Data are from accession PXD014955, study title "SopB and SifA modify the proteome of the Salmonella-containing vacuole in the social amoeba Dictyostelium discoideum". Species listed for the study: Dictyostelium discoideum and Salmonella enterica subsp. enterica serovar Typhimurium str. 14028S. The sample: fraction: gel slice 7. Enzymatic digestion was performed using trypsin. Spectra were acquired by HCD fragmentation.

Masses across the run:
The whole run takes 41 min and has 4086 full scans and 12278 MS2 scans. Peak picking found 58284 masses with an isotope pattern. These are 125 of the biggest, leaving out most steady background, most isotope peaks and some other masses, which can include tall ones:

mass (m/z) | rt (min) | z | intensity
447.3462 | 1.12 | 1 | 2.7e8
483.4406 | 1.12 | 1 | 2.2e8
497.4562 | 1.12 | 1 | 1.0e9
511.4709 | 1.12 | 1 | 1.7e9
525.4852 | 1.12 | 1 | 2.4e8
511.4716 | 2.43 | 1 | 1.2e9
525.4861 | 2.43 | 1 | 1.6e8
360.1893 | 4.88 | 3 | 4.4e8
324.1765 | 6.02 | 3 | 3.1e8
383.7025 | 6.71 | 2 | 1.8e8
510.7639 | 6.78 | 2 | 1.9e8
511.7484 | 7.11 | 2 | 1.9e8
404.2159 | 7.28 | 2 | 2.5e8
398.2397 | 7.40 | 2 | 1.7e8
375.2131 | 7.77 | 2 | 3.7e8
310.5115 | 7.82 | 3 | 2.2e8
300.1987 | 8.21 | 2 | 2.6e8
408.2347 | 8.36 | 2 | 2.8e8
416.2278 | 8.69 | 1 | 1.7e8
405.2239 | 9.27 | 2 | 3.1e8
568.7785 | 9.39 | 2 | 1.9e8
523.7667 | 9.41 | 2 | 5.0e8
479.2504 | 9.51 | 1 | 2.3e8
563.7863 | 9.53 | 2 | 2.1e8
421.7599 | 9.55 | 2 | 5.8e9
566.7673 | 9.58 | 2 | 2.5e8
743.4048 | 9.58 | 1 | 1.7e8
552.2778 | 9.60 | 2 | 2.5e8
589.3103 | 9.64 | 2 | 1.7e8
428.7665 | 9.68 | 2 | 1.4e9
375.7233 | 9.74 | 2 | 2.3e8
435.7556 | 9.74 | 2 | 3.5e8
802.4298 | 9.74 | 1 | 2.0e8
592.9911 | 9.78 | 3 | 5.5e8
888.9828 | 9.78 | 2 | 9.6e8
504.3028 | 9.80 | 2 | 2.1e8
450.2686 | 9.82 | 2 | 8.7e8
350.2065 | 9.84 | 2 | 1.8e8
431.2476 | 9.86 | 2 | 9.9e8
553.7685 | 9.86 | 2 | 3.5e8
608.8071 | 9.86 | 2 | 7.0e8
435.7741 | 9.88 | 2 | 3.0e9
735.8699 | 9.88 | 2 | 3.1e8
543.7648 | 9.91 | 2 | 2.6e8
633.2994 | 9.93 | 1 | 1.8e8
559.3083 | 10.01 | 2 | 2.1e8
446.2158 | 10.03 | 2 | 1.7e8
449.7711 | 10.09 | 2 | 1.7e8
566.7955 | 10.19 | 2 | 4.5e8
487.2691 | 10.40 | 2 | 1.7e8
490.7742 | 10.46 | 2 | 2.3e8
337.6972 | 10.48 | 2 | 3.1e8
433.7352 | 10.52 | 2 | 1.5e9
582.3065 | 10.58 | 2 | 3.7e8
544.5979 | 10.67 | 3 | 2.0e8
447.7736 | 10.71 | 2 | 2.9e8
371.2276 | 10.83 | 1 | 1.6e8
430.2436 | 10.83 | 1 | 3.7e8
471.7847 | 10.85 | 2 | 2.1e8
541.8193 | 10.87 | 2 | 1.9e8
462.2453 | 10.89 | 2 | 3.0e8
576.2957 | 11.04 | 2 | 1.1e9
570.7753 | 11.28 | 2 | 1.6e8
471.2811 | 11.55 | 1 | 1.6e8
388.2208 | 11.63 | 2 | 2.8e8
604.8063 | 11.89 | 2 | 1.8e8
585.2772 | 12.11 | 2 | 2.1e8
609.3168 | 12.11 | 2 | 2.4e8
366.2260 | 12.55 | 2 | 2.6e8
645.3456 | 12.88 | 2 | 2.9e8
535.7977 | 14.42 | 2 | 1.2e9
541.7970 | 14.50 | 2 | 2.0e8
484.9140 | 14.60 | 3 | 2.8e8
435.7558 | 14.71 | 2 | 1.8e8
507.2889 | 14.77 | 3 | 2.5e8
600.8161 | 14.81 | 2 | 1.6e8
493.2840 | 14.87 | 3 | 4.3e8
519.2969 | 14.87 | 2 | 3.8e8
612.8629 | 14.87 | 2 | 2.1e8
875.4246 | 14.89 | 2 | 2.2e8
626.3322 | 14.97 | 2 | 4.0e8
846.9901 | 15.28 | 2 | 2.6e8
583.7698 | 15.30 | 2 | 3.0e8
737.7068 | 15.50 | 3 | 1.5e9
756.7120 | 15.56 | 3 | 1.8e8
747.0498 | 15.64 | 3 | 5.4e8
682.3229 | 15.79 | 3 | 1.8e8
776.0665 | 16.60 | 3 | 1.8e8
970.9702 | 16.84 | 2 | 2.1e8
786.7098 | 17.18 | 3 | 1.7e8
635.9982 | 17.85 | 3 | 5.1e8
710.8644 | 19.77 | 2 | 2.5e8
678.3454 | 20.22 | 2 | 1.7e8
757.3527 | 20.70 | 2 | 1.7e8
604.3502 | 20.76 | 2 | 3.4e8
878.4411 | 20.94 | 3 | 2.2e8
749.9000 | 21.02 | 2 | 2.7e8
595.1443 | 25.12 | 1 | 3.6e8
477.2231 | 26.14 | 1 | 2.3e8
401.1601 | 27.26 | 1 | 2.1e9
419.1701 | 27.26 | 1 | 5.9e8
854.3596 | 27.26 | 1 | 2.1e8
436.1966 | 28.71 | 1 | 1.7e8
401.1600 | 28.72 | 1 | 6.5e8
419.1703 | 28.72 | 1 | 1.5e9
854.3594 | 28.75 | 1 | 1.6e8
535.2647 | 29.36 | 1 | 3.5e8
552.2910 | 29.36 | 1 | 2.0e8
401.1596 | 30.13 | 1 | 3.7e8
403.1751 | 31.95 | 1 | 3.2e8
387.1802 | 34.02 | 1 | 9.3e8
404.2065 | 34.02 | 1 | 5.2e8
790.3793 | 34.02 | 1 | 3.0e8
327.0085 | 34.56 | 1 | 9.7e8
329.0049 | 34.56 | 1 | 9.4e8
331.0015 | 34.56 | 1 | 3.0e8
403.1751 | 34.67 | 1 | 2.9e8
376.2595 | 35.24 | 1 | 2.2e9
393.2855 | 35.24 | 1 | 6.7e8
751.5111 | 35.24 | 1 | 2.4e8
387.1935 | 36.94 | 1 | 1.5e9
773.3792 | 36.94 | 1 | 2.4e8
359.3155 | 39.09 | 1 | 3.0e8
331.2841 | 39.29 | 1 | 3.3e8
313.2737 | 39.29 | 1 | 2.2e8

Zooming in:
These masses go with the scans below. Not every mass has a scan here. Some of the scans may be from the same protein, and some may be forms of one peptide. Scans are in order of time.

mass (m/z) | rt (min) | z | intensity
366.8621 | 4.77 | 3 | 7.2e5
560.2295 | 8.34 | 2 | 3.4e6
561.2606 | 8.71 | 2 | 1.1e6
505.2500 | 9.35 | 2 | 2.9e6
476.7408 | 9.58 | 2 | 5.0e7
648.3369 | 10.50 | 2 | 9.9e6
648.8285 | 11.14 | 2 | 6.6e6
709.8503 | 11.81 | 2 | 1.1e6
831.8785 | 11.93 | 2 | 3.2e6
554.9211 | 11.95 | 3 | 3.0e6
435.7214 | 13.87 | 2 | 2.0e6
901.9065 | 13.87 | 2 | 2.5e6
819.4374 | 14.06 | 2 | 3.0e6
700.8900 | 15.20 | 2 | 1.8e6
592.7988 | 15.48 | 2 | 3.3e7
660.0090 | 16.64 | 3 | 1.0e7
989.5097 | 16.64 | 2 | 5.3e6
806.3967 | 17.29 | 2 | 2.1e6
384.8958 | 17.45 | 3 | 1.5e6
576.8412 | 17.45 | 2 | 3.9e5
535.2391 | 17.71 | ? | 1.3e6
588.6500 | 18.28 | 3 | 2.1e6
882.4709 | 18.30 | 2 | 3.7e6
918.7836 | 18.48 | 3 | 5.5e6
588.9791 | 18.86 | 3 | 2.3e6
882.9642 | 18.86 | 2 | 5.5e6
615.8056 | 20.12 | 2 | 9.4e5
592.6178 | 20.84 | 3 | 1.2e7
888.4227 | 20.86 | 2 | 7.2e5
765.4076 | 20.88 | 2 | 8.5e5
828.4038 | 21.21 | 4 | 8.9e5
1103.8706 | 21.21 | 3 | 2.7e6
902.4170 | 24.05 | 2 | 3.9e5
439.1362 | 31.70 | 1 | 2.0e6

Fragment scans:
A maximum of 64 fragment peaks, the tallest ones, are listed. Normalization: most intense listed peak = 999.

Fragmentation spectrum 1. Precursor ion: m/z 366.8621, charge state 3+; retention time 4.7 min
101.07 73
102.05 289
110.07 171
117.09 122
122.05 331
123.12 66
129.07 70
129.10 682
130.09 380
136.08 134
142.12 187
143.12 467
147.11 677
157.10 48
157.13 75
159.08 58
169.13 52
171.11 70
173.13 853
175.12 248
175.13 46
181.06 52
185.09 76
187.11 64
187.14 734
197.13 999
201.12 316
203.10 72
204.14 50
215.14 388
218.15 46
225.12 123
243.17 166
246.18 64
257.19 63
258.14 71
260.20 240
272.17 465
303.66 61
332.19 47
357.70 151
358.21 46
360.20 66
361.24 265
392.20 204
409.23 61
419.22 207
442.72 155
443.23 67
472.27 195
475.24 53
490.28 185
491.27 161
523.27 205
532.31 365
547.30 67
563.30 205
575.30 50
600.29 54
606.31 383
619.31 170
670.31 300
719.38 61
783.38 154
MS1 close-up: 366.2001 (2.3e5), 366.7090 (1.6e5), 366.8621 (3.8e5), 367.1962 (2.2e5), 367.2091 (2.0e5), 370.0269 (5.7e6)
Putative peptide: LTTIM[+15.9949]NHPR
Certainty: almost certain, 99%
Peak identities:
- imm(H), 110.07
- y1, 175.12
- a2, 187.14
- b2-H2O, 197.13
- b2, 215.14
- y2, 272.17
- y6-CH4SO²⁺, 360.20
- y6²⁺, 392.20
- y3, 409.23
- y7²⁺, 442.72
- y4, 523.27
- y5-CH4SO, 606.31
- y5, 670.31
- y6, 783.38

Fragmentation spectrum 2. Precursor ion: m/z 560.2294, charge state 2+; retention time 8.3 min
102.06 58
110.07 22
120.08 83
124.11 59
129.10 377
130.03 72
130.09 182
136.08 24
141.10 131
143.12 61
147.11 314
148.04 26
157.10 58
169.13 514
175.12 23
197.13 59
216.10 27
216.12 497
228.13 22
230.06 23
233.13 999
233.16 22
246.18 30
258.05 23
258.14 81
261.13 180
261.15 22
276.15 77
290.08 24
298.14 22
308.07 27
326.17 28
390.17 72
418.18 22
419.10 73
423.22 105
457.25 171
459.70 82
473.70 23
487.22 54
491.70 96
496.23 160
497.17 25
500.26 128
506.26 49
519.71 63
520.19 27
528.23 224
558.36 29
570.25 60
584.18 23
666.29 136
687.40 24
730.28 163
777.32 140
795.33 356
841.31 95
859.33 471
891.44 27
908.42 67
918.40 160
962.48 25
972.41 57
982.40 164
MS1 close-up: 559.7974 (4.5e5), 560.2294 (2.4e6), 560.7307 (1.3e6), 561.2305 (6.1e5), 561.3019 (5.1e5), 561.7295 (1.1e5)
Putative peptide: M[+15.9949]IEC[+57.0215]M[+15.9949]FEK
Certainty: almost certain, 99%
Peak identities:
- imm(E), 102.06
- imm(F), 120.08
- y1-H2O, 129.10
- y1-NH3, 130.09
- y1, 147.11
- b2-CH4SO, 197.13
- a2, 233.13
- y2-H2O, 258.14
- b2, 261.13
- y2, 276.15
- b3-CH4SO, 326.17
- b3, 390.17
- y3, 423.22
- y4-CH4SO, 506.26
- prec-CH4SO²⁺, 528.23
- y4, 570.25
- int. EC[+57.0215]M[+15.9949]F, 584.18
- y5-CH4SO, 666.29
- y5, 730.28
- y6-CH4SO, 795.33
- y6-H2O, 841.31
- y6, 859.33
- y7-CH4SO, 908.42
- y7, 972.41

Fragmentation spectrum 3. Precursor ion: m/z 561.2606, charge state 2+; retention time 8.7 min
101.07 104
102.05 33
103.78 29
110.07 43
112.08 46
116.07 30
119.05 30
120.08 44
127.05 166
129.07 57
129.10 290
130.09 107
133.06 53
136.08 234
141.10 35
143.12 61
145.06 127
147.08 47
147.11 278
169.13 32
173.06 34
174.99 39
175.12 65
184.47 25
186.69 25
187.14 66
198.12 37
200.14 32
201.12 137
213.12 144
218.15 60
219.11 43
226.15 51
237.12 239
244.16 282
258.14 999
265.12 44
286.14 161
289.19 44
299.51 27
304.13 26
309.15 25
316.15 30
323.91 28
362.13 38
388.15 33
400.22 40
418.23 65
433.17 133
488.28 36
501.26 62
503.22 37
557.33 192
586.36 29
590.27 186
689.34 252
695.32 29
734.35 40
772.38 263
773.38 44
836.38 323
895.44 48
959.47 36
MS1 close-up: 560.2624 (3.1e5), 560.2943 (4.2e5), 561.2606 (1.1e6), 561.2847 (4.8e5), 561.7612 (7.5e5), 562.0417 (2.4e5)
Putative peptide: [+57.0215]-DIM[+15.9949]VGDEAAK
Certainty: more likely than not, 75%
Next best: D[+57.0215]IM[+15.9949]VGDEAAK, less likely, 15%
The site of the modification is ambiguous.
Peak identities (top candidate):
- imm(E), 102.05
- y1-H2O, 129.10
- y1-NH3, 130.09
- a1, 145.06
- y1, 147.11
- b1, 173.06
- y2-H2O, 200.14
- y2-NH3, 201.12
- y2, 218.15
- a2, 258.14
- b2, 286.14
- y3, 289.19
- int. M[+15.9949]VG, 304.13
- y4-H2O, 400.22
- y4, 418.23
- b3, 433.17
- y6, 590.27
- y7, 689.34
- y8-CH4SO, 772.38
- y8, 836.38

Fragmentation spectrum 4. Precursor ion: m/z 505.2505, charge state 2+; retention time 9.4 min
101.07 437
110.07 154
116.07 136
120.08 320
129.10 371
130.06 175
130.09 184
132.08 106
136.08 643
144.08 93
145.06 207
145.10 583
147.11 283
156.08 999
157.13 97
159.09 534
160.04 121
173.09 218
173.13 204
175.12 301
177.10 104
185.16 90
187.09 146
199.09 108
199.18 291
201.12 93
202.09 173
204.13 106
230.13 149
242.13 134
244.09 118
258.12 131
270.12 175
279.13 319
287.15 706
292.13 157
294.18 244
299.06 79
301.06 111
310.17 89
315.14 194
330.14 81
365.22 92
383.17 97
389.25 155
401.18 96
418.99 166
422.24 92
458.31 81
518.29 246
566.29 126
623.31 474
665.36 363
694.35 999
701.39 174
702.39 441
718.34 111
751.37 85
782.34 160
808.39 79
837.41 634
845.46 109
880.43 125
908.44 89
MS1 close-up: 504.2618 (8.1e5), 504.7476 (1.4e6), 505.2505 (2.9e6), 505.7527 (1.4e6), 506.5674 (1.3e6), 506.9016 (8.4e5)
Putative peptide: TAD[+57.0215]FETIR
Certainty: highly likely, 90%
Peak identities:
- imm(F), 120.08
- a2, 145.10
- b2, 173.09
- y1, 175.12
- y3, 389.25
- y4, 518.29
- y5, 665.36
- y6, 837.41
- y7, 908.44

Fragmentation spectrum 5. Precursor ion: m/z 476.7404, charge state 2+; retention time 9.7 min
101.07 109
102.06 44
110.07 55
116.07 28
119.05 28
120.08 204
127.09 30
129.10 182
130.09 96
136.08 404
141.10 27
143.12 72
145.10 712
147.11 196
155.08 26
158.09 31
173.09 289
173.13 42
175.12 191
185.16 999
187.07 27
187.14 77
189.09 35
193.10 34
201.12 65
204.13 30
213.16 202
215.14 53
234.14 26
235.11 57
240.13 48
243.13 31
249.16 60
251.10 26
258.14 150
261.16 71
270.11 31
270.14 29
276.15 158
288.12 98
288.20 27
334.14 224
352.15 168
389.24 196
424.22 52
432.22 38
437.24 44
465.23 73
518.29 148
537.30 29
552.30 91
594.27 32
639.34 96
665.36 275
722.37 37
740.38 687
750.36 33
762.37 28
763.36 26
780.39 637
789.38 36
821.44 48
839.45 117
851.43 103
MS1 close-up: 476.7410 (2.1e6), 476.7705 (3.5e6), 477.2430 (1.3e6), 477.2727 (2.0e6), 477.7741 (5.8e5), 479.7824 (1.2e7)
Against scan 4, this peptide measures about 57.02 Da lighter. Shared peaks include scan 4's b2, y1, y4 and y5. Moved by the same mass: that scan's y6 to 780.39, y7 to 851.43.
Putative peptide: TADFETIR
Certainty: almost certain, 99%
Peak identities:
- imm(E), 102.06
- imm(F), 120.08
- a2, 145.10
- b2-H2O, 155.08
- y1-NH3, 158.09
- b2, 173.09
- y1, 175.12
- b3-H2O, 270.11
- b3, 288.12
- y2, 288.20
- int. ADF, 334.14
- y4, 518.29
- y5, 665.36
- y6-H2O, 762.37
- y6-NH3, 763.36
- y6, 780.39
- y7, 851.43

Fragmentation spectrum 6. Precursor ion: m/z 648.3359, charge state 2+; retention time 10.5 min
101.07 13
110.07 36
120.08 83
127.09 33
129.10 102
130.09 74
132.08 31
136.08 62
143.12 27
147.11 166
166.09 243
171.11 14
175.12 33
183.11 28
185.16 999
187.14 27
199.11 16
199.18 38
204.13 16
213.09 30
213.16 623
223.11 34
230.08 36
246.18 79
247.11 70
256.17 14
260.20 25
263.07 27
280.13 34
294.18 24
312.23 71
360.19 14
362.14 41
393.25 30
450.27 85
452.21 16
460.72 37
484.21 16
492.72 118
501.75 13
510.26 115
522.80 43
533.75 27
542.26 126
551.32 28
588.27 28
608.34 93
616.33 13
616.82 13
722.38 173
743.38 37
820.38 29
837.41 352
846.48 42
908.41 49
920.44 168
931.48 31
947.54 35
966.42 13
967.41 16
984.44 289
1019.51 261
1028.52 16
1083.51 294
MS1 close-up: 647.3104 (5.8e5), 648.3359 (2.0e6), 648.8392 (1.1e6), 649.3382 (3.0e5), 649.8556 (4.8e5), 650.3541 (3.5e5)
Putative peptide: VIVM[+15.9949]DNGTGFVK
Certainty: almost certain, 99%
Peak identities:
- imm(F), 120.08
- y1-H2O, 129.10
- y1-NH3, 130.09
- y1, 147.11
- a2, 185.16
- b2, 213.16
- y2, 246.18
- int. VM[+15.9949], 247.11
- int. M[+15.9949]D, 263.07
- b3, 312.23
- int. IVM[+15.9949], 360.19
- int. VM[+15.9949]D, 362.14
- y3, 393.25
- y4, 450.27
- y9-CH4SO²⁺, 460.72
- y9-NH3²⁺, 484.21
- y9²⁺, 492.72
- y10-CH4SO²⁺, 510.26
- y10-NH3²⁺, 533.75
- y10²⁺, 542.26
- y5, 551.32
- y6, 608.34
- prec-CH4SO²⁺, 616.33
- y7, 722.38
- y8-NH3, 820.38
- y8, 837.41
- y9-CH4SO, 920.44
- y9, 984.44
- y10-CH4SO, 1019.51
- y10, 1083.51

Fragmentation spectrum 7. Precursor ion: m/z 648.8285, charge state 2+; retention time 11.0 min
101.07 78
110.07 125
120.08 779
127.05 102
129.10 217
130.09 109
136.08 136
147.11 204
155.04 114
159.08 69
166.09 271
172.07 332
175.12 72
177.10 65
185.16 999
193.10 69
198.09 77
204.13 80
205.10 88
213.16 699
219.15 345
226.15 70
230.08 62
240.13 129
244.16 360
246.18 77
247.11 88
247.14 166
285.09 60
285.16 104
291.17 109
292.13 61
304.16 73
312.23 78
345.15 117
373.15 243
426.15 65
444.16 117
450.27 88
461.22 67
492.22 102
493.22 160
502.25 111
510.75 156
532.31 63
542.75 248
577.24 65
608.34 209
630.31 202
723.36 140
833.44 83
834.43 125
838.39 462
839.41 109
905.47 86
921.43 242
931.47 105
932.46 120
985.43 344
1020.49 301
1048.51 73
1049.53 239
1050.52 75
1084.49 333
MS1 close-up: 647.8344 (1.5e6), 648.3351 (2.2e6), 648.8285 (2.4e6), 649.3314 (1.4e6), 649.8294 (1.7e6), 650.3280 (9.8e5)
Relative to scan 6, the neutral mass is about 0.99 Da heavier. Shared peaks include that scan's b2, b3, y1, y2, y4 and y6. Moved by the same mass, divided by the ion's charge: that scan's y7 to 723.36, y8 to 838.39, y9 to 985.43, y9²⁺ to 493.22, y10 to 1084.49.
Putative peptide: VIVM[+15.9949]DN[+0.9840]GTGFVK
Certainty: almost certain, 99%
Peak identities:
- imm(F), 120.08
- y1-H2O, 129.10
- y1-NH3, 130.09
- y1, 147.11
- int. GT, 159.08
- int. GF-CO, 177.10
- a2, 185.16
- int. GF, 205.10
- b2, 213.16
- int. FV-CO, 219.15
- y2, 246.18
- int. VM[+15.9949], 247.11
- int. FV, 247.14
- int. GFV, 304.16
- b3, 312.23
- y4, 450.27
- y9-CH4SO²⁺, 461.22
- y9²⁺, 493.22
- y10-CH4SO²⁺, 510.75
- y10²⁺, 542.75
- y6, 608.34
- y7, 723.36
- y8, 838.39
- y9-CH4SO, 921.43
- y9, 985.43
- y10-CH4SO, 1020.49
- y10, 1084.49

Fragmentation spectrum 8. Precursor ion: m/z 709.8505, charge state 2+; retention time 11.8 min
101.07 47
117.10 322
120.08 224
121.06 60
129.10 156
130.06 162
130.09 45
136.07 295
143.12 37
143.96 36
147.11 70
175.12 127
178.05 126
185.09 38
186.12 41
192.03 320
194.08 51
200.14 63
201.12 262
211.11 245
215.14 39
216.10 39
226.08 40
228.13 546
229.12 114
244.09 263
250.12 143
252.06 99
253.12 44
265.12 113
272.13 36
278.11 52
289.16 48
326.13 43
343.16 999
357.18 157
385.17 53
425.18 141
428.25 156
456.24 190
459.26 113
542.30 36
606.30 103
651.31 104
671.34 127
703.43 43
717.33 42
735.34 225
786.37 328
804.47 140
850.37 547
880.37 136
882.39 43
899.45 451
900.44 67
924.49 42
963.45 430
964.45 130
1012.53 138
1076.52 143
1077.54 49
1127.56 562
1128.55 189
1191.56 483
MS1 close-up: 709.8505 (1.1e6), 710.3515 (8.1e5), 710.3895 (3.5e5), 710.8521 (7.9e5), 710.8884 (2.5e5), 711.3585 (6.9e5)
Putative peptide: VQDIIDEM[+15.9949]GLNR
Certainty: almost certain, 99%
Peak identities:
- imm(Q), 101.07
- y1, 175.12
- a2, 200.14
- int. DI-CO, 201.12
- b2-NH3, 211.11
- int. QD-CO, 216.10
- b2, 228.13
- int. DI, 229.12
- int. QD, 244.09
- y2-NH3, 272.13
- y2, 289.16
- b3-NH3, 326.13
- b3, 343.16
- int. QDI, 357.18
- a4, 428.25
- b4, 456.24
- y4, 459.26
- y5-CH4SO, 542.30
- y5, 606.30
- y11-H2O²⁺, 651.31
- y6-CH4SO, 671.34
- y6-H2O, 717.33
- y6, 735.34
- y7-CH4SO, 786.37
- y7, 850.37
- y8-CH4SO, 899.45
- y8, 963.45
- y10-CH4SO, 1127.56
- y10, 1191.56

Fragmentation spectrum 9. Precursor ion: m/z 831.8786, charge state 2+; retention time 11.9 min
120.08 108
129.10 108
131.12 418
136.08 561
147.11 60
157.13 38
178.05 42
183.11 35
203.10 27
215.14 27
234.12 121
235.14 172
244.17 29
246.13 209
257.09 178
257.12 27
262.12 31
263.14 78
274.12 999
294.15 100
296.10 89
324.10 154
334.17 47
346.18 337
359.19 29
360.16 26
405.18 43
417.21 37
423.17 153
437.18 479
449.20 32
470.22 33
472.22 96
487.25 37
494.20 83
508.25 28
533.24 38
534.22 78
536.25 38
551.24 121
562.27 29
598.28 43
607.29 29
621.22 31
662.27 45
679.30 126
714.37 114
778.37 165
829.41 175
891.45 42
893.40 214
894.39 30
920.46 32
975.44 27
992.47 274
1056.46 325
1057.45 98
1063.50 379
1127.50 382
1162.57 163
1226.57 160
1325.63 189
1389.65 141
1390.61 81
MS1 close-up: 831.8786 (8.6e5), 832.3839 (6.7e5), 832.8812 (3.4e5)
Putative peptide: LC[+57.0215]YVAYDVQQEM[+15.9949]K
Certainty: almost certain, 99%
Peak identities:
- y1-H2O, 129.10
- imm(Y), 136.08
- y1, 147.11
- int. YV-CO, 235.14
- a2, 246.13
- int. QQ, 257.12
- int. YV, 263.14
- b2, 274.12
- y2, 294.15
- int. C[+57.0215]Y-CO, 296.10
- int. C[+57.0215]Y, 324.10
- int. YVA, 334.17
- y3-CH4SO, 359.19
- y3-H2O, 405.18
- int. C[+57.0215]YV, 423.17
- b3, 437.18
- int. VAYD, 449.20
- y4-CH4SO, 487.25
- int. C[+57.0215]YVA, 494.20
- a4, 508.25
- y4-H2O, 533.24
- y4-NH3, 534.22
- b4, 536.25
- y4, 551.24
- b5, 607.29
- y5-NH3, 662.27
- y5, 679.30
- y6, 778.37
- y7, 893.40
- y8-CH4SO, 992.47
- y8, 1056.46
- y9-CH4SO, 1063.50
- y9, 1127.50
- y10-CH4SO, 1162.57
- y10, 1226.57
- y11-CH4SO, 1325.63
- y11, 1389.65

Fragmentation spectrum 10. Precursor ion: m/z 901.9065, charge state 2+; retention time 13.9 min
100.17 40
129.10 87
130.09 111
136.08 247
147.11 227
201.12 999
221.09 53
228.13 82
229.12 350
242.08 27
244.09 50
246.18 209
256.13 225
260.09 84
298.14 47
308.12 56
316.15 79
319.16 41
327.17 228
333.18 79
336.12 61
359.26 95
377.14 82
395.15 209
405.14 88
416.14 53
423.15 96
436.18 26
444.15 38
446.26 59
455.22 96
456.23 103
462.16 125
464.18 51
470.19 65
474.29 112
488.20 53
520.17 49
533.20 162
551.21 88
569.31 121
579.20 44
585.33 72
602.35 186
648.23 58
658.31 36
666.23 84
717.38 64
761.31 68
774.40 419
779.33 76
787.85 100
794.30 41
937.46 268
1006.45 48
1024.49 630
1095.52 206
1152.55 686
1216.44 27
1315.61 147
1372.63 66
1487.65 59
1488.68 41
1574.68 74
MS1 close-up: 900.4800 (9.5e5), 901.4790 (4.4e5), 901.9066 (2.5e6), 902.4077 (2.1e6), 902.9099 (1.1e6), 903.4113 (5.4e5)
Putative peptide: DISN[+0.9840]GYGASYGDQDIVK
Certainty: almost certain, 99%
Peak identities:
- y1-H2O, 129.10
- y1-NH3, 130.09
- imm(Y), 136.08
- y1, 147.11
- a2, 201.12
- int. GY, 221.09
- b2, 229.12
- int. SN[+0.9840]G-H2O, 242.08
- int. DQ, 244.09
- y2, 246.18
- int. SN[+0.9840]G, 260.09
- b3-H2O, 298.14
- int. SYG, 308.12
- b3, 316.15
- int. N[+0.9840]GY, 336.12
- y3, 359.26
- int. SN[+0.9840]GY, 423.15
- b5-H2O, 470.19
- y4, 474.29
- b5, 488.20
- y5-NH3, 585.33
- y5, 602.35
- y12²⁺, 658.31
- y6, 717.38
- b8-H2O, 761.31
- y7, 774.40
- y15²⁺, 787.85
- y8, 937.46
- y9, 1024.49
- y10, 1095.52
- y11, 1152.55
- y12, 1315.61
- y13, 1372.63
- y14, 1487.65
- y15, 1574.68

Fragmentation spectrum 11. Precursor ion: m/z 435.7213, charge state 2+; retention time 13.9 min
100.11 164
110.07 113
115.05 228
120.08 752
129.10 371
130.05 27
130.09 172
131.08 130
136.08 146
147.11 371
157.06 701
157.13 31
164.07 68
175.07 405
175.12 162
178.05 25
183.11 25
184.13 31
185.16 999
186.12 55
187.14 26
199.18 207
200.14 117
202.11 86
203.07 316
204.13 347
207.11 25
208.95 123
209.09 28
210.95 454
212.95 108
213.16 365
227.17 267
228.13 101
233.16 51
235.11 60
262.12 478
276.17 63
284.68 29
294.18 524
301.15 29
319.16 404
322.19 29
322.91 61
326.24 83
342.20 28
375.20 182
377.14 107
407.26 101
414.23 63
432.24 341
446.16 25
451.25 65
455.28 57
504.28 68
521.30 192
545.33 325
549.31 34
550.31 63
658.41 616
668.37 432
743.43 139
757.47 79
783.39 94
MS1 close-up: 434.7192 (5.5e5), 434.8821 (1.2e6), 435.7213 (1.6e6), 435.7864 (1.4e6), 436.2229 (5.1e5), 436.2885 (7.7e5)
Putative peptide: SDFNIFK
Certainty: almost certain, 98%
Peak identities:
- imm(F), 120.08
- y1-H2O, 129.10
- y1-NH3, 130.09
- y1, 147.11
- a2, 175.07
- b2, 203.07
- y2-H2O, 276.17
- y2, 294.18
- int. FNI, 375.20
- int. DFN, 377.14
- y3, 407.26
- b4-H2O, 446.16
- y4-NH3, 504.28
- y4, 521.30
- y5, 668.37
- y6, 783.39

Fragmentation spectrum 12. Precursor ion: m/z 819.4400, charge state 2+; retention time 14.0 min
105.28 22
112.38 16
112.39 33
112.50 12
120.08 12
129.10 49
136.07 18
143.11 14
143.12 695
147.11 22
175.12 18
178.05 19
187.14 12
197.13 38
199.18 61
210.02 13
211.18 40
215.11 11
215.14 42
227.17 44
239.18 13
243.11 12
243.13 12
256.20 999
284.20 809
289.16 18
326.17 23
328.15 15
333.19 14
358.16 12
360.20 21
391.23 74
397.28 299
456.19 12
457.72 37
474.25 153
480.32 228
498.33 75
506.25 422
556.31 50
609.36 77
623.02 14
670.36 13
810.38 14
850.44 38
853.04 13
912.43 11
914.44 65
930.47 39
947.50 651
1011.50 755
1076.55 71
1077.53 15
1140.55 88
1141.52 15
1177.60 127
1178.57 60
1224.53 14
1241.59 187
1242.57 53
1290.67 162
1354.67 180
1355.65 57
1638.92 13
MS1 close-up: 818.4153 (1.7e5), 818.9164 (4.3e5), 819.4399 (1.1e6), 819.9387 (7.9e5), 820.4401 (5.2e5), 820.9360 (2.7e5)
Putative peptide: [+57.0215]-ILLTEPPM[+15.9949]NPVANR
Certainty: more likely than not, 70%
Next best: another sequence or form, less likely, 30%
Peak identities:
- a1, 143.12
- y1, 175.12
- int. LT-CO, 187.14
- int. PV, 197.13
- int. LL-CO, 199.18
- int. LT, 215.14
- int. LL, 227.17
- a2, 256.20
- b2, 284.20
- y2, 289.16
- int. TEP, 328.15
- y3, 360.20
- b3, 397.28
- int. PPM[+15.9949]N, 456.19
- y8²⁺, 457.72
- y9-CH4SO²⁺, 474.25
- b4-H2O, 480.32
- b4, 498.33
- y9²⁺, 506.25
- y5, 556.31
- b5-H2O, 609.36
- y6, 670.36
- y8-CH4SO, 850.44
- y8, 914.44
- y9-CH4SO, 947.50
- y9, 1011.50
- y10, 1140.55
- y11, 1241.59
- y12-CH4SO, 1290.67
- y12, 1354.67

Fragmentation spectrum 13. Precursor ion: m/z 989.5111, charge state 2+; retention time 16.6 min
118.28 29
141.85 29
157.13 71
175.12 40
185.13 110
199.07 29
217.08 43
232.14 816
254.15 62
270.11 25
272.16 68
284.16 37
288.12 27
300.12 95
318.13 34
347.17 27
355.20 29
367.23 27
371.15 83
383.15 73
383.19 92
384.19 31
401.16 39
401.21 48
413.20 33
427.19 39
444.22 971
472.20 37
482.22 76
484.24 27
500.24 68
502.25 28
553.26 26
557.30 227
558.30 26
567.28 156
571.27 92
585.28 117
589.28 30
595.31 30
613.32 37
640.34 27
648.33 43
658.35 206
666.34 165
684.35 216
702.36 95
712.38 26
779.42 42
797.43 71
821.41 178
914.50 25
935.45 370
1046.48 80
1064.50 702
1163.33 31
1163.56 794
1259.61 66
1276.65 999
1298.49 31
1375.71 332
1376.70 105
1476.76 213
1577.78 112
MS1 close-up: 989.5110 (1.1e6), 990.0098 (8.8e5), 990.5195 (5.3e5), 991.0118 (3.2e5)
Putative peptide: LASETTVLVENYTLPDGR
Certainty: almost certain, 99%
Peak identities:
- a2, 157.13
- y1, 175.12
- b2, 185.13
- int. SE-H2O, 199.07
- int. SE, 217.08
- y2, 232.14
- b3-H2O, 254.15
- int. PDG, 270.11
- b3, 272.16
- int. ASE, 288.12
- int. SET-H2O, 300.12
- int. SET, 318.13
- y3, 347.17
- b4-H2O, 383.19
- b4, 401.21
- y4-NH3, 427.19
- y4, 444.22
- b5-H2O, 484.24
- b5, 502.25
- y5, 557.30
- b6-H2O, 585.28
- y6-H2O, 640.34
- y6, 658.35
- b7-H2O, 684.35
- b7, 702.36
- b8-H2O, 797.43
- y7, 821.41
- y8, 935.45
- y9-H2O, 1046.48
- y9, 1064.50
- y10, 1163.56
- y11-NH3, 1259.61
- y11, 1276.65
- y12, 1375.71
- y13, 1476.76

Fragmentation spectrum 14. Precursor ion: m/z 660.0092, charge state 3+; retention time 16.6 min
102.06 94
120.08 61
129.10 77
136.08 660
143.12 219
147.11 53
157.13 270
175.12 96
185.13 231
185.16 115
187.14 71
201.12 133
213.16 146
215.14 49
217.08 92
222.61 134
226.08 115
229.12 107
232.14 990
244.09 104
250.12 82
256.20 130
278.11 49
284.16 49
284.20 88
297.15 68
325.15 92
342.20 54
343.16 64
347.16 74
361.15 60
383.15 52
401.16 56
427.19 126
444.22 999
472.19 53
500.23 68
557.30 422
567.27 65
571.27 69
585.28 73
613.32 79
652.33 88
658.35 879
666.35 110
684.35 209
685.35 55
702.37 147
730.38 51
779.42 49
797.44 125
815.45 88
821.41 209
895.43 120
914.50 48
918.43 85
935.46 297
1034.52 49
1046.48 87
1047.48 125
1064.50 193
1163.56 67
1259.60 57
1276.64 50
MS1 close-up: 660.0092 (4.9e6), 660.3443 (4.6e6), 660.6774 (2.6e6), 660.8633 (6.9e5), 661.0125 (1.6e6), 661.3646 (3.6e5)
Same neutral mass as scan 13, at another charge and at about the same time. Recurring here: that scan's y4, y5, y6, y7, y8, y9, y10 and y11.
Putative peptide: LASETTVLVENYTLPDGR
Certainty: almost certain, 99%
Peak identities:
- imm(E), 102.06
- imm(Y), 136.08
- a2, 157.13
- y1, 175.12
- b2, 185.13
- int. VL-CO, 185.16
- int. TL-CO, 187.14
- int. TV, 201.12
- int. VL, 213.16
- int. TL, 215.14
- int. SE, 217.08
- y4²⁺, 222.61
- int. EN-H2O, 226.08
- int. VE, 229.12
- y2, 232.14
- int. EN, 244.09
- int. NY-CO, 250.12
- int. NY, 278.11
- int. VEN-H2O, 325.15
- int. LVE, 342.20
- int. VEN, 343.16
- y3, 347.16
- y4-NH3, 427.19
- y4, 444.22
- y5, 557.30
- b6-H2O, 585.28
- y6, 658.35
- b7-H2O, 684.35
- b7, 702.37
- b8-H2O, 797.44
- b8, 815.45
- y7, 821.41
- y8-NH3, 918.43
- y8, 935.46
- y9-H2O, 1046.48
- y9-NH3, 1047.48
- y9, 1064.50
- y10, 1163.56
- y11, 1276.64

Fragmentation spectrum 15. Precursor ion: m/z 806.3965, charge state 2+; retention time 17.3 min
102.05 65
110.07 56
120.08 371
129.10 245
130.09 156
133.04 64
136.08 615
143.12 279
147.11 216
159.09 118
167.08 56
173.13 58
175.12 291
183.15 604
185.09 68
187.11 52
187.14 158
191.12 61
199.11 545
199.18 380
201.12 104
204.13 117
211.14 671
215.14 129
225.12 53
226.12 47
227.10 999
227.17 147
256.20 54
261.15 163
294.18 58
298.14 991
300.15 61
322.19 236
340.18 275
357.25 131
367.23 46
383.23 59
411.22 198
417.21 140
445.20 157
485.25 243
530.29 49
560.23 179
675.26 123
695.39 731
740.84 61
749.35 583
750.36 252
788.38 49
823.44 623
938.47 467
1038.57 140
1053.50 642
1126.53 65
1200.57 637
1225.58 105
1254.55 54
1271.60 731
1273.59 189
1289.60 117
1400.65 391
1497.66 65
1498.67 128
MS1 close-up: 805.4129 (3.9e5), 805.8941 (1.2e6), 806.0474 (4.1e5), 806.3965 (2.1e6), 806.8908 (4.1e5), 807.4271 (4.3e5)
Putative peptide: IPEAFDDQPIYFR at M+1
Certainty: almost certain, 99%
Peak identities:
- imm(E), 102.05
- imm(F), 120.08
- imm(Y), 136.08
- y1, 175.12
- a2, 183.15
- int. PE-CO, 199.11
- b2, 211.14
- int. QP, 226.12
- int. PE, 227.10
- int. PEA, 298.14
- y2, 322.19
- b3, 340.18
- a4, 383.23
- b4, 411.22
- int. PEAF, 445.20
- y3, 485.25
- int. PEAFD, 560.23
- int. PEAFDD, 675.26
- y5, 695.39
- y12-NH3²⁺, 740.84
- y12²⁺, 749.35
- y6, 823.44
- y7, 938.47
- y8, 1053.50
- b10, 1126.53
- y9, 1200.57
- y10, 1271.60
- b11, 1289.60
- y11, 1400.65

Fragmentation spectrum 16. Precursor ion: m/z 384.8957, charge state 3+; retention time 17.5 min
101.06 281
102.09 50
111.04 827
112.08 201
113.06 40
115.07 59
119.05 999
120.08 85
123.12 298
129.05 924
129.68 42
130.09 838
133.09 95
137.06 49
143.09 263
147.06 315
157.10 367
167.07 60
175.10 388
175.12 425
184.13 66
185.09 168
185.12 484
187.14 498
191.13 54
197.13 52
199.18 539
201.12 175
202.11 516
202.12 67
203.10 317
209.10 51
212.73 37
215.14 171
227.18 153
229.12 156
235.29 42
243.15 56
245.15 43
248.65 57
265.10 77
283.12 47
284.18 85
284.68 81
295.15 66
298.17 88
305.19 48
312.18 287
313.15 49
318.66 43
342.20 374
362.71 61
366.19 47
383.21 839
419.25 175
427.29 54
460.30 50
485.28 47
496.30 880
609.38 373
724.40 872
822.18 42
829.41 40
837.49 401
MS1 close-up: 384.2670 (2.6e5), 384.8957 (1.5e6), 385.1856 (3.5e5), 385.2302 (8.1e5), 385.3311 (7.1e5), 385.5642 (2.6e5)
Putative peptide: TTLLDILAHR
Certainty: almost certain, 99%
Peak identities:
- a2, 175.10
- y1, 175.12
- b2-H2O, 185.09
- b2, 203.10
- y4²⁺, 248.65
- y2-NH3, 295.15
- b3-H2O, 298.17
- y5²⁺, 305.19
- y2, 312.18
- int. LLD, 342.20
- y6²⁺, 362.71
- y3-NH3, 366.19
- y3, 383.21
- y7²⁺, 419.25
- y4, 496.30
- y5, 609.38
- y6, 724.40
- y7, 837.49

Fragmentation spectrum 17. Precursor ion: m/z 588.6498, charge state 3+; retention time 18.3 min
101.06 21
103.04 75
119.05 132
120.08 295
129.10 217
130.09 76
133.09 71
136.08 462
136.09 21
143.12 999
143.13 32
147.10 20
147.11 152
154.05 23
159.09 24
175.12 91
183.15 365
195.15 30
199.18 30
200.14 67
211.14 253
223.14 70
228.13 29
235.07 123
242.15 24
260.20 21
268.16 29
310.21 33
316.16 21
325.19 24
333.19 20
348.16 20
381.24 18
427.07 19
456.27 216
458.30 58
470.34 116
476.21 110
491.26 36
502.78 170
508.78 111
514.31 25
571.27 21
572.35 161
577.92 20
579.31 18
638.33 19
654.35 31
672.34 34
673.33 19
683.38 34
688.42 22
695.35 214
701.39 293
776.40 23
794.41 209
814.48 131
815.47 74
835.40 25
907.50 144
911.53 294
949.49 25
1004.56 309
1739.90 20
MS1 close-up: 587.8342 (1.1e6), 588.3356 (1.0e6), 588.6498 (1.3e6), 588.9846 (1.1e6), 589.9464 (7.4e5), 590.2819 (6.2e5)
Putative peptide: SM[+15.9949]LQITYPLENGIIR
Certainty: almost certain, 99%
Peak identities:
- imm(Y), 136.08
- y1, 175.12
- b2, 235.07
- b3, 348.16
- y8²⁺, 456.27
- y4, 458.30
- b4, 476.21
- y5, 572.35
- y10-H2O²⁺, 579.31
- b6-H2O, 672.34
- y6-H2O, 683.38
- y6, 701.39
- y7, 814.48
- b7-H2O, 835.40
- y8, 911.53

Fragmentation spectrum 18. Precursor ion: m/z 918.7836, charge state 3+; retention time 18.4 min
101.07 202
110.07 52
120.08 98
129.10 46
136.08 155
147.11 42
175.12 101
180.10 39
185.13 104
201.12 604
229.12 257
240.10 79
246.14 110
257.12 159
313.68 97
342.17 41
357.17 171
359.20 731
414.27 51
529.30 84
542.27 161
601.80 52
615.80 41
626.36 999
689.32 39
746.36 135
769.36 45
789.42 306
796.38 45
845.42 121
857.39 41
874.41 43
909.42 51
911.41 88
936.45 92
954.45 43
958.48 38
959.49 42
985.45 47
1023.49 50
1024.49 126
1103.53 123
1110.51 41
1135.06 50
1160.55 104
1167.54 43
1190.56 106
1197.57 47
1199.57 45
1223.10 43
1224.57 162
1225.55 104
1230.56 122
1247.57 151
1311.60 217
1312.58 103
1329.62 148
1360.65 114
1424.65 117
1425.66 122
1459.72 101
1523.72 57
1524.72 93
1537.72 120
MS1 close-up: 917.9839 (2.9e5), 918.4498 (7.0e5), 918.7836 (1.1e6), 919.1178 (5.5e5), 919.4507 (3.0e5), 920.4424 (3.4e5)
Putative peptide: DLQQGFYQHIVLSGGSSM[+15.9949]YPGLPSR at M+1
Certainty: almost certain, 99%
Peak identities:
- imm(Q), 101.07
- imm(H), 110.07
- imm(F), 120.08
- imm(Y), 136.08
- y1, 175.12
- y3²⁺, 180.10
- a2, 201.12
- b2, 229.12
- int. QQ, 257.12
- y6²⁺, 313.68
- y3-NH3, 342.17
- b3, 357.17
- y3, 359.20
- y5, 529.30
- int. YQHI, 542.27
- b10²⁺, 615.80
- y6, 626.36
- b6, 689.32
- y7, 789.42
- y8, 936.45
- y9-CH4SO, 959.49
- y9, 1023.49
- y19-NH3²⁺, 1024.49
- y10, 1110.51
- y21²⁺, 1135.06
- y11, 1167.54
- y22-NH3²⁺, 1190.56
- y12, 1224.57
- y13, 1311.60
- y15, 1523.72
- y15 isotope, 1524.72

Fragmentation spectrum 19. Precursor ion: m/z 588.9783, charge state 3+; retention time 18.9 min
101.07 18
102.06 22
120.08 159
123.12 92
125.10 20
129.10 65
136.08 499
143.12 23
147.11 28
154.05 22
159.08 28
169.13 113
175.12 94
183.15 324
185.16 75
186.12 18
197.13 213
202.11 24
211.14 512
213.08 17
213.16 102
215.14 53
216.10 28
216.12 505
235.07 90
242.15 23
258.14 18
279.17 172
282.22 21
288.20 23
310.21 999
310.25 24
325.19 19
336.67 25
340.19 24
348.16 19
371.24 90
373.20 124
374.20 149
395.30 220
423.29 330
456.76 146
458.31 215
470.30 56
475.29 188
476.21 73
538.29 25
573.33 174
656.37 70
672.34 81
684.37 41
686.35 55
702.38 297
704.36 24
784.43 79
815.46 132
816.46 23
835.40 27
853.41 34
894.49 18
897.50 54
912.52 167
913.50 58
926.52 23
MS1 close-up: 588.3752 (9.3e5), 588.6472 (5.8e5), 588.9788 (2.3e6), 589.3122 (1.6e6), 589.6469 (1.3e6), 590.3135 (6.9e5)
Against scan 17, this peptide measures about 0.99 Da heavier. Recurring here: scan 17's b2, b3, b4, y1 and y4. Moved by the same mass, divided by the ion's charge: that scan's y5 to 573.33, y6 to 702.38, y7 to 815.46, y8 to 912.52, y8²⁺ to 456.76.
Putative peptide: SM[+15.9949]LQITYPLEN[+0.9840]GIIR
Certainty: almost certain, 99%
Peak identities:
- imm(Q), 101.07
- imm(E), 102.06
- imm(Y), 136.08
- y1, 175.12
- b2, 235.07
- y2, 288.20
- int. PLE, 340.19
- b3, 348.16
- y8²⁺, 456.76
- y4, 458.31
- b4, 476.21
- y9²⁺, 538.29
- y5, 573.33
- b6-H2O, 672.34
- y6-H2O, 684.37
- y6, 702.38
- y7, 815.46
- b7-H2O, 835.40
- b7, 853.41
- y8, 912.52

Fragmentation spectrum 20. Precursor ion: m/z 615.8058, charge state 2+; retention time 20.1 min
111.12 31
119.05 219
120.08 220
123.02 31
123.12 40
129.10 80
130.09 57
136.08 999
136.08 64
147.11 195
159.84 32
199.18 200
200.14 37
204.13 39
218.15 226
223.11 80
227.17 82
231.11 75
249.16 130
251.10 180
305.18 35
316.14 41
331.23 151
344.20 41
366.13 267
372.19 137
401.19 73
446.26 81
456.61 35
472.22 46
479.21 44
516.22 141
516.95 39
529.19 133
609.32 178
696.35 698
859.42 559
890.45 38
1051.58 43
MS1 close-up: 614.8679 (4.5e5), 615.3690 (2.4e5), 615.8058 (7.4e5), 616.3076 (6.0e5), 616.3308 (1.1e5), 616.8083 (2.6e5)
Putative peptide: [-17.0265]-QFIYSYDLAK
Certainty: almost certain, 99%
Peak identities:
- imm(F), 120.08
- y1-H2O, 129.10
- y1-NH3, 130.09
- imm(Y), 136.08
- y1, 147.11
- y2-H2O, 200.14
- y2, 218.15
- int. YS-CO, 223.11
- a2, 231.11
- int. YS, 251.10
- y3, 331.23
- a3, 344.20
- int. SYD, 366.13
- b3, 372.19
- y4, 446.26
- int. SYDL, 479.21
- y5, 609.32
- y6, 696.35
- y7, 859.42

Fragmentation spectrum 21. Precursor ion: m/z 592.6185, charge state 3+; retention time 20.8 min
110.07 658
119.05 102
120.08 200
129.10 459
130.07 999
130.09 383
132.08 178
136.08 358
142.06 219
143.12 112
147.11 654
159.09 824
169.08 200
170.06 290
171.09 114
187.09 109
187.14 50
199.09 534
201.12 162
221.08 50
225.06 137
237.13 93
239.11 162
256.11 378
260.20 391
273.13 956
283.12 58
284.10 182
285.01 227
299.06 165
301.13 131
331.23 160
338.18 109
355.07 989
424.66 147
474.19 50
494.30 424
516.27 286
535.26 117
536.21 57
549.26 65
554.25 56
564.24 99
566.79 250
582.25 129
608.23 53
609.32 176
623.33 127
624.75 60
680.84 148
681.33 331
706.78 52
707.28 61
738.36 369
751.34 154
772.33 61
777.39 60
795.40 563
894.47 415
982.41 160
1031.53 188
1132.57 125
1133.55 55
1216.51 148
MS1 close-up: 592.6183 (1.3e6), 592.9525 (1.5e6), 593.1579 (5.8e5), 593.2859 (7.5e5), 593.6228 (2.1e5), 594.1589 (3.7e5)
Putative peptide: NWDDITHVWDYALK
Certainty: almost certain, 99%
Peak identities:
- imm(H), 110.07
- y1-H2O, 129.10
- y1-NH3, 130.09
- imm(Y), 136.08
- y1, 147.11
- imm(W), 159.09
- int. HV, 237.13
- int. TH, 239.11
- y2, 260.20
- a2, 273.13
- b2-H2O, 283.12
- b2-NH3, 284.10
- b2, 301.13
- y3, 331.23
- int. THV, 338.18
- y4, 494.30
- y8²⁺, 516.27
- int. WDYA, 536.21
- int. VWDY, 564.24
- y9²⁺, 566.79
- y5, 609.32
- y10²⁺, 623.33
- y11²⁺, 680.84
- y12²⁺, 738.36
- y6-H2O, 777.39
- y6, 795.40
- y7, 894.47
- y8, 1031.53
- y9, 1132.57

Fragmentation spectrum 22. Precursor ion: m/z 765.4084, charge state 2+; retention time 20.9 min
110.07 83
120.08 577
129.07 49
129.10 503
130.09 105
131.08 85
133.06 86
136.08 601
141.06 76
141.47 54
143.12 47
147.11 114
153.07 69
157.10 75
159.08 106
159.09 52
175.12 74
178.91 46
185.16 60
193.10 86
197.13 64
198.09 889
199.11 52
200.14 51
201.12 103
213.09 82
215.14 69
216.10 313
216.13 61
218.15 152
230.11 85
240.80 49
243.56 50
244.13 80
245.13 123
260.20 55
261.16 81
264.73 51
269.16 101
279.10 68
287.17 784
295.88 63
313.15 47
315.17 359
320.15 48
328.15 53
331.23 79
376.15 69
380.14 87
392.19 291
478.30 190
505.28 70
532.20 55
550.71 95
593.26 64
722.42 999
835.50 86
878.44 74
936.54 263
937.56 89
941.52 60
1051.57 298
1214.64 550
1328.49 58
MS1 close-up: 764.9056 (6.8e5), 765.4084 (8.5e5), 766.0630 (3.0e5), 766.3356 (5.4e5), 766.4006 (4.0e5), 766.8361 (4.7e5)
Putative peptide: ASGVYDTLPFFLAK at M+1
Certainty: almost certain, 99%
Peak identities:
- imm(F), 120.08
- y1-H2O, 129.10
- y1-NH3, 130.09
- a2, 131.08
- imm(Y), 136.08
- b2-H2O, 141.06
- y1, 147.11
- int. GV, 157.10
- b2, 159.08
- int. TL-H2O, 197.13
- b3-H2O, 198.09
- y2-H2O, 200.14
- y2-NH3, 201.12
- int. TL, 215.14
- b3, 216.10
- y2, 218.15
- int. SGV, 244.13
- int. PF, 245.13
- int. FL, 261.16
- int. YD, 279.10
- a4, 287.17
- b4, 315.17
- y3, 331.23
- int. YDT, 380.14
- int. PFF, 392.19
- y4, 478.30
- int. LPFF, 505.28
- b6, 593.26
- y6, 722.42
- y7, 835.50
- y8, 936.54
- y9, 1051.57
- y10, 1214.64

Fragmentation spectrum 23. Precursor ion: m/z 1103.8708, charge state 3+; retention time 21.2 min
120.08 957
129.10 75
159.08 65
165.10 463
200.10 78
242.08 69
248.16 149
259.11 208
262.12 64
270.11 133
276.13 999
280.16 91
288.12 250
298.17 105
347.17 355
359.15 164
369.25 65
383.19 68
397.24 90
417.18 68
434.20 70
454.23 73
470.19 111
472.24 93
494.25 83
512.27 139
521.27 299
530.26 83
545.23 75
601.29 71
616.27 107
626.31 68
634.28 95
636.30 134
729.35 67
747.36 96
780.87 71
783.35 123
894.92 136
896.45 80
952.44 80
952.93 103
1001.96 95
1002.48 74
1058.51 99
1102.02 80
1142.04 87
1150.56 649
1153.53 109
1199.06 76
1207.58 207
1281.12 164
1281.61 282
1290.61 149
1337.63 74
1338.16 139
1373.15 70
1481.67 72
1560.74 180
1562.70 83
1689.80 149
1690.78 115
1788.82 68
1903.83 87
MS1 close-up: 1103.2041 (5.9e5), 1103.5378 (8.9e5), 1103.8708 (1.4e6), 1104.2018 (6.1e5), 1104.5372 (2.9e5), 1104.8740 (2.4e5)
Putative peptide: FQASEALFNPSLVDVEGGGVHEQLFDC[+57.0215]ITK at M+2
Certainty: almost certain, 99%
Peak identities:
- imm(F), 120.08
- y1-H2O, 129.10
- int. AS, 159.08
- int. QA, 200.10
- y2, 248.16
- b2-NH3, 259.11
- int. FN, 262.12
- int. ASE-H2O, 270.11
- b2, 276.13
- int. PSL-H2O, 280.16
- int. ASE, 288.12
- int. PSL, 298.17
- b3, 347.17
- int. ASEA, 359.15
- y6-H2O²⁺, 383.19
- int. PSLV, 397.24
- b4-NH3, 417.18
- b4, 434.20
- y4, 521.27
- b5-H2O, 545.23
- b6-H2O, 616.27
- b6, 634.28
- y5, 636.30
- b7-H2O, 729.35
- b7, 747.36
- y14²⁺, 780.87
- y6, 783.35
- y16²⁺, 894.92
- y7, 896.45
- y17²⁺, 952.44
- y17²⁺ isotope, 952.93
- y18²⁺, 1001.96
- y19²⁺, 1058.51
- y20²⁺, 1102.02
- y21-NH3²⁺, 1142.04
- y21²⁺, 1150.56
- y9, 1153.53
- y22-NH3²⁺, 1199.06
- y22²⁺, 1207.58
- y23²⁺, 1281.12
- y23²⁺ isotope, 1281.61
- y10, 1290.61
- y24²⁺, 1337.63
- y25²⁺, 1373.15
- y14, 1560.74
- y15, 1689.80
- y16, 1788.82

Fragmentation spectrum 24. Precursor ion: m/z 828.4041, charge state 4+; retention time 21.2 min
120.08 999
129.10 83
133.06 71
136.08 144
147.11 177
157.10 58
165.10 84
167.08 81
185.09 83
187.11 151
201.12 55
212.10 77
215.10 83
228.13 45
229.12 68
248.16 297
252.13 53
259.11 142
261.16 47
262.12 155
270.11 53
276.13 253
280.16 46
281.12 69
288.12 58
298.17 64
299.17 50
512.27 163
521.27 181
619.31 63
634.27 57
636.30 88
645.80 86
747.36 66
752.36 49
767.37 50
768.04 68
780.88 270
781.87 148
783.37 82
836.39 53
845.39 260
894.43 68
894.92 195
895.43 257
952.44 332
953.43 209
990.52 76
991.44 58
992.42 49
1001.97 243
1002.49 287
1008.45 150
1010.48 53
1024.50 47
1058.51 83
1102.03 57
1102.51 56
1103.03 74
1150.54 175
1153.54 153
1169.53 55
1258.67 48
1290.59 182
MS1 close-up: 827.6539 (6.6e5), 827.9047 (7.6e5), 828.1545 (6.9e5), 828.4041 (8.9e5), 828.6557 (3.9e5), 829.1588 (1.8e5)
Putative peptide: FQASEALFNPSLVDVEGGGVHEQLFDC[+57.0215]ITK at M+3
Certainty: highly likely, 90%
Next best: FQASEALFN[+0.9840]PSLVDVEGGGVHEQLFDC[+57.0215]ITK at M+2, less likely, 10%
Deamidation and a 13C precursor both add about 1 Da.
Peak identities (top candidate):
- imm(F), 120.08
- y1-H2O, 129.10
- y1, 147.11
- int. GV, 157.10
- int. PS-H2O, 167.08
- int. PS, 185.09
- int. VD-CO, 187.11
- int. SL, 201.12
- int. NP, 212.10
- int. VD, 215.10
- int. VE, 229.12
- y2, 248.16
- y4-H2O²⁺, 252.13
- b2-NH3, 259.11
- int. LF, 261.16
- int. FN, 262.12
- int. ASE-H2O, 270.11
- b2, 276.13
- int. PSL-H2O, 280.16
- int. ASE, 288.12
- int. PSL, 298.17
- int. PSLVD, 512.27
- y4, 521.27
- b6, 634.27
- y5, 636.30
- y10²⁺, 645.80
- b7, 747.36
- y13²⁺, 752.36
- y21³⁺, 767.37
- y14²⁺, 780.88
- y6, 783.37
- y15-H2O²⁺, 836.39
- y15²⁺, 845.39
- b8, 894.43
- y16²⁺, 894.92
- y16²⁺ isotope, 895.43
- y17²⁺, 952.44
- b9-NH3, 991.44
- y18²⁺, 1001.97
- b9, 1008.45
- y8, 1024.50
- y19²⁺, 1058.51
- y20²⁺, 1102.03
- y21²⁺, 1150.54
- y9, 1153.54
- y10, 1290.59

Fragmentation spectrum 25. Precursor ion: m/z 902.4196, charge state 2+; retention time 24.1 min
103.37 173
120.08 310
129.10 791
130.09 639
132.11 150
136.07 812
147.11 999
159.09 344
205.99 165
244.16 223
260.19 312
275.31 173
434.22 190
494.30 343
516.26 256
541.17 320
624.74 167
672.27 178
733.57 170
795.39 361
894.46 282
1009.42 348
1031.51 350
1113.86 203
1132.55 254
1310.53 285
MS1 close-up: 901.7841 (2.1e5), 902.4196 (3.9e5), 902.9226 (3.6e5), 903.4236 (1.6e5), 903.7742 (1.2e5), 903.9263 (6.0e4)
Against scan 21, the neutral mass is about 27.99 Da heavier. The peaks in common include scan 21's y1, y2, y4, y6, y7, y8²⁺ and y9.
Putative peptide: [+27.9949]-NWDDITHVWDYALK
Certainty: highly likely, 85%
Next best: another sequence or form, less likely, 15%
Peak identities:
- y1-H2O, 129.10
- y1-NH3, 130.09
- imm(Y), 136.07
- y1, 147.11
- imm(W), 159.09
- y2, 260.19
- y4, 494.30
- y8²⁺, 516.26
- b4-H2O, 541.17
- b5, 672.27
- y6, 795.39
- y7, 894.46
- b8, 1009.42
- y8, 1031.51
- y9, 1132.55
- b10, 1310.53

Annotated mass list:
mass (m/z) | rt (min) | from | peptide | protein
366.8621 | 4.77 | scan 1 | LTTIM[+15.9949]NHPR | rps18
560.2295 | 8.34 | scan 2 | M[+15.9949]IEC[+57.0215]M[+15.9949]FEK | arpB
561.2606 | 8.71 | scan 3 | [+57.0215]-DIM[+15.9949]VGDEAAK (site uncertain) | arpB
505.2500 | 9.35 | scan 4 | TAD[+57.0215]FETIR | arpB
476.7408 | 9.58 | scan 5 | TADFETIR | arpB
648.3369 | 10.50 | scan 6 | VIVM[+15.9949]DNGTGFVK | arpB
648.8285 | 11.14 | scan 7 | VIVM[+15.9949]DN[+0.9840]GTGFVK | arpB
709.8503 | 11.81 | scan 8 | VQDIIDEM[+15.9949]GLNR | abcG1
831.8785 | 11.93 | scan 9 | LC[+57.0215]YVAYDVQQEM[+15.9949]K | arpB
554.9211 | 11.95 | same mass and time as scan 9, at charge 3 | LC[+57.0215]YVAYDVQQEM[+15.9949]K | arpB
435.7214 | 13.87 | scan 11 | SDFNIFK | abcG1
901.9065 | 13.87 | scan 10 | DISN[+0.9840]GYGASYGDQDIVK | ompC
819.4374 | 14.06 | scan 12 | [+57.0215]-ILLTEPPM[+15.9949]NPVANR (uncertain) | arpB, if the peptide is right
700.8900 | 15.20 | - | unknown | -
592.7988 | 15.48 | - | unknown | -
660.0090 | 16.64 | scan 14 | LASETTVLVENYTLPDGR | arpB
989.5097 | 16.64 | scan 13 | LASETTVLVENYTLPDGR | arpB
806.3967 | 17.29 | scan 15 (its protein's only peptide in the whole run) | IPEAFDDQPIYFR at M+1 | Uncharacterized protein (Q54G54) (rests on one peptide)
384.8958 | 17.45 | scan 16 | TTLLDILAHR | abcG1
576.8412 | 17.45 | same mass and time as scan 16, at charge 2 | TTLLDILAHR | abcG1
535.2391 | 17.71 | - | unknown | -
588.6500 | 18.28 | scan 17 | SM[+15.9949]LQITYPLENGIIR | arpB
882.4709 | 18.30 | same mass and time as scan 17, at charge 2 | SM[+15.9949]LQITYPLENGIIR | arpB
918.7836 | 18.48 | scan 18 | DLQQGFYQHIVLSGGSSM[+15.9949]YPGLPSR at M+1 | arpB
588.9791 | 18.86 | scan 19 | SM[+15.9949]LQITYPLEN[+0.9840]GIIR | arpB
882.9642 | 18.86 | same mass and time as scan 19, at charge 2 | SM[+15.9949]LQITYPLEN[+0.9840]GIIR | arpB
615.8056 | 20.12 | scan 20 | [-17.0265]-QFIYSYDLAK | ger
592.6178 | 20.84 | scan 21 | NWDDITHVWDYALK | arpB
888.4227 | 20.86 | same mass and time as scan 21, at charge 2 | NWDDITHVWDYALK | arpB
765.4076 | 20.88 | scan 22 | ASGVYDTLPFFLAK at M+1 | abcG1
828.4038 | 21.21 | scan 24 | FQASEALFNPSLVDVEGGGVHEQLFDC[+57.0215]ITK at M+3 | arpB
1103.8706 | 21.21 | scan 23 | FQASEALFNPSLVDVEGGGVHEQLFDC[+57.0215]ITK at M+2 | arpB
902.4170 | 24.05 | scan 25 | [+27.9949]-NWDDITHVWDYALK | arpB
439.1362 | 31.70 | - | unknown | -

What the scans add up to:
- Scans 2, 3, 4, 5, 6, 7, 9, 13, 14, 17, 18, 19, 21, 23, 24 and 25: 10 peptides of Actin-related protein 2 (arpB, O96621). These scans cover residues 6-17, 52-61, 64-92, 121-128, 205-212, 218-248, 257-286 and 290-314 of its 392 residues. Scan 12 may belong here too.
- Scans 8, 11, 16 and 22: 4 peptides of ABC transporter G family member 1 (abcG1, Q55DW4). These scans cover residues 163-172, 188-194, 237-248 and 595-608 of its 793 residues.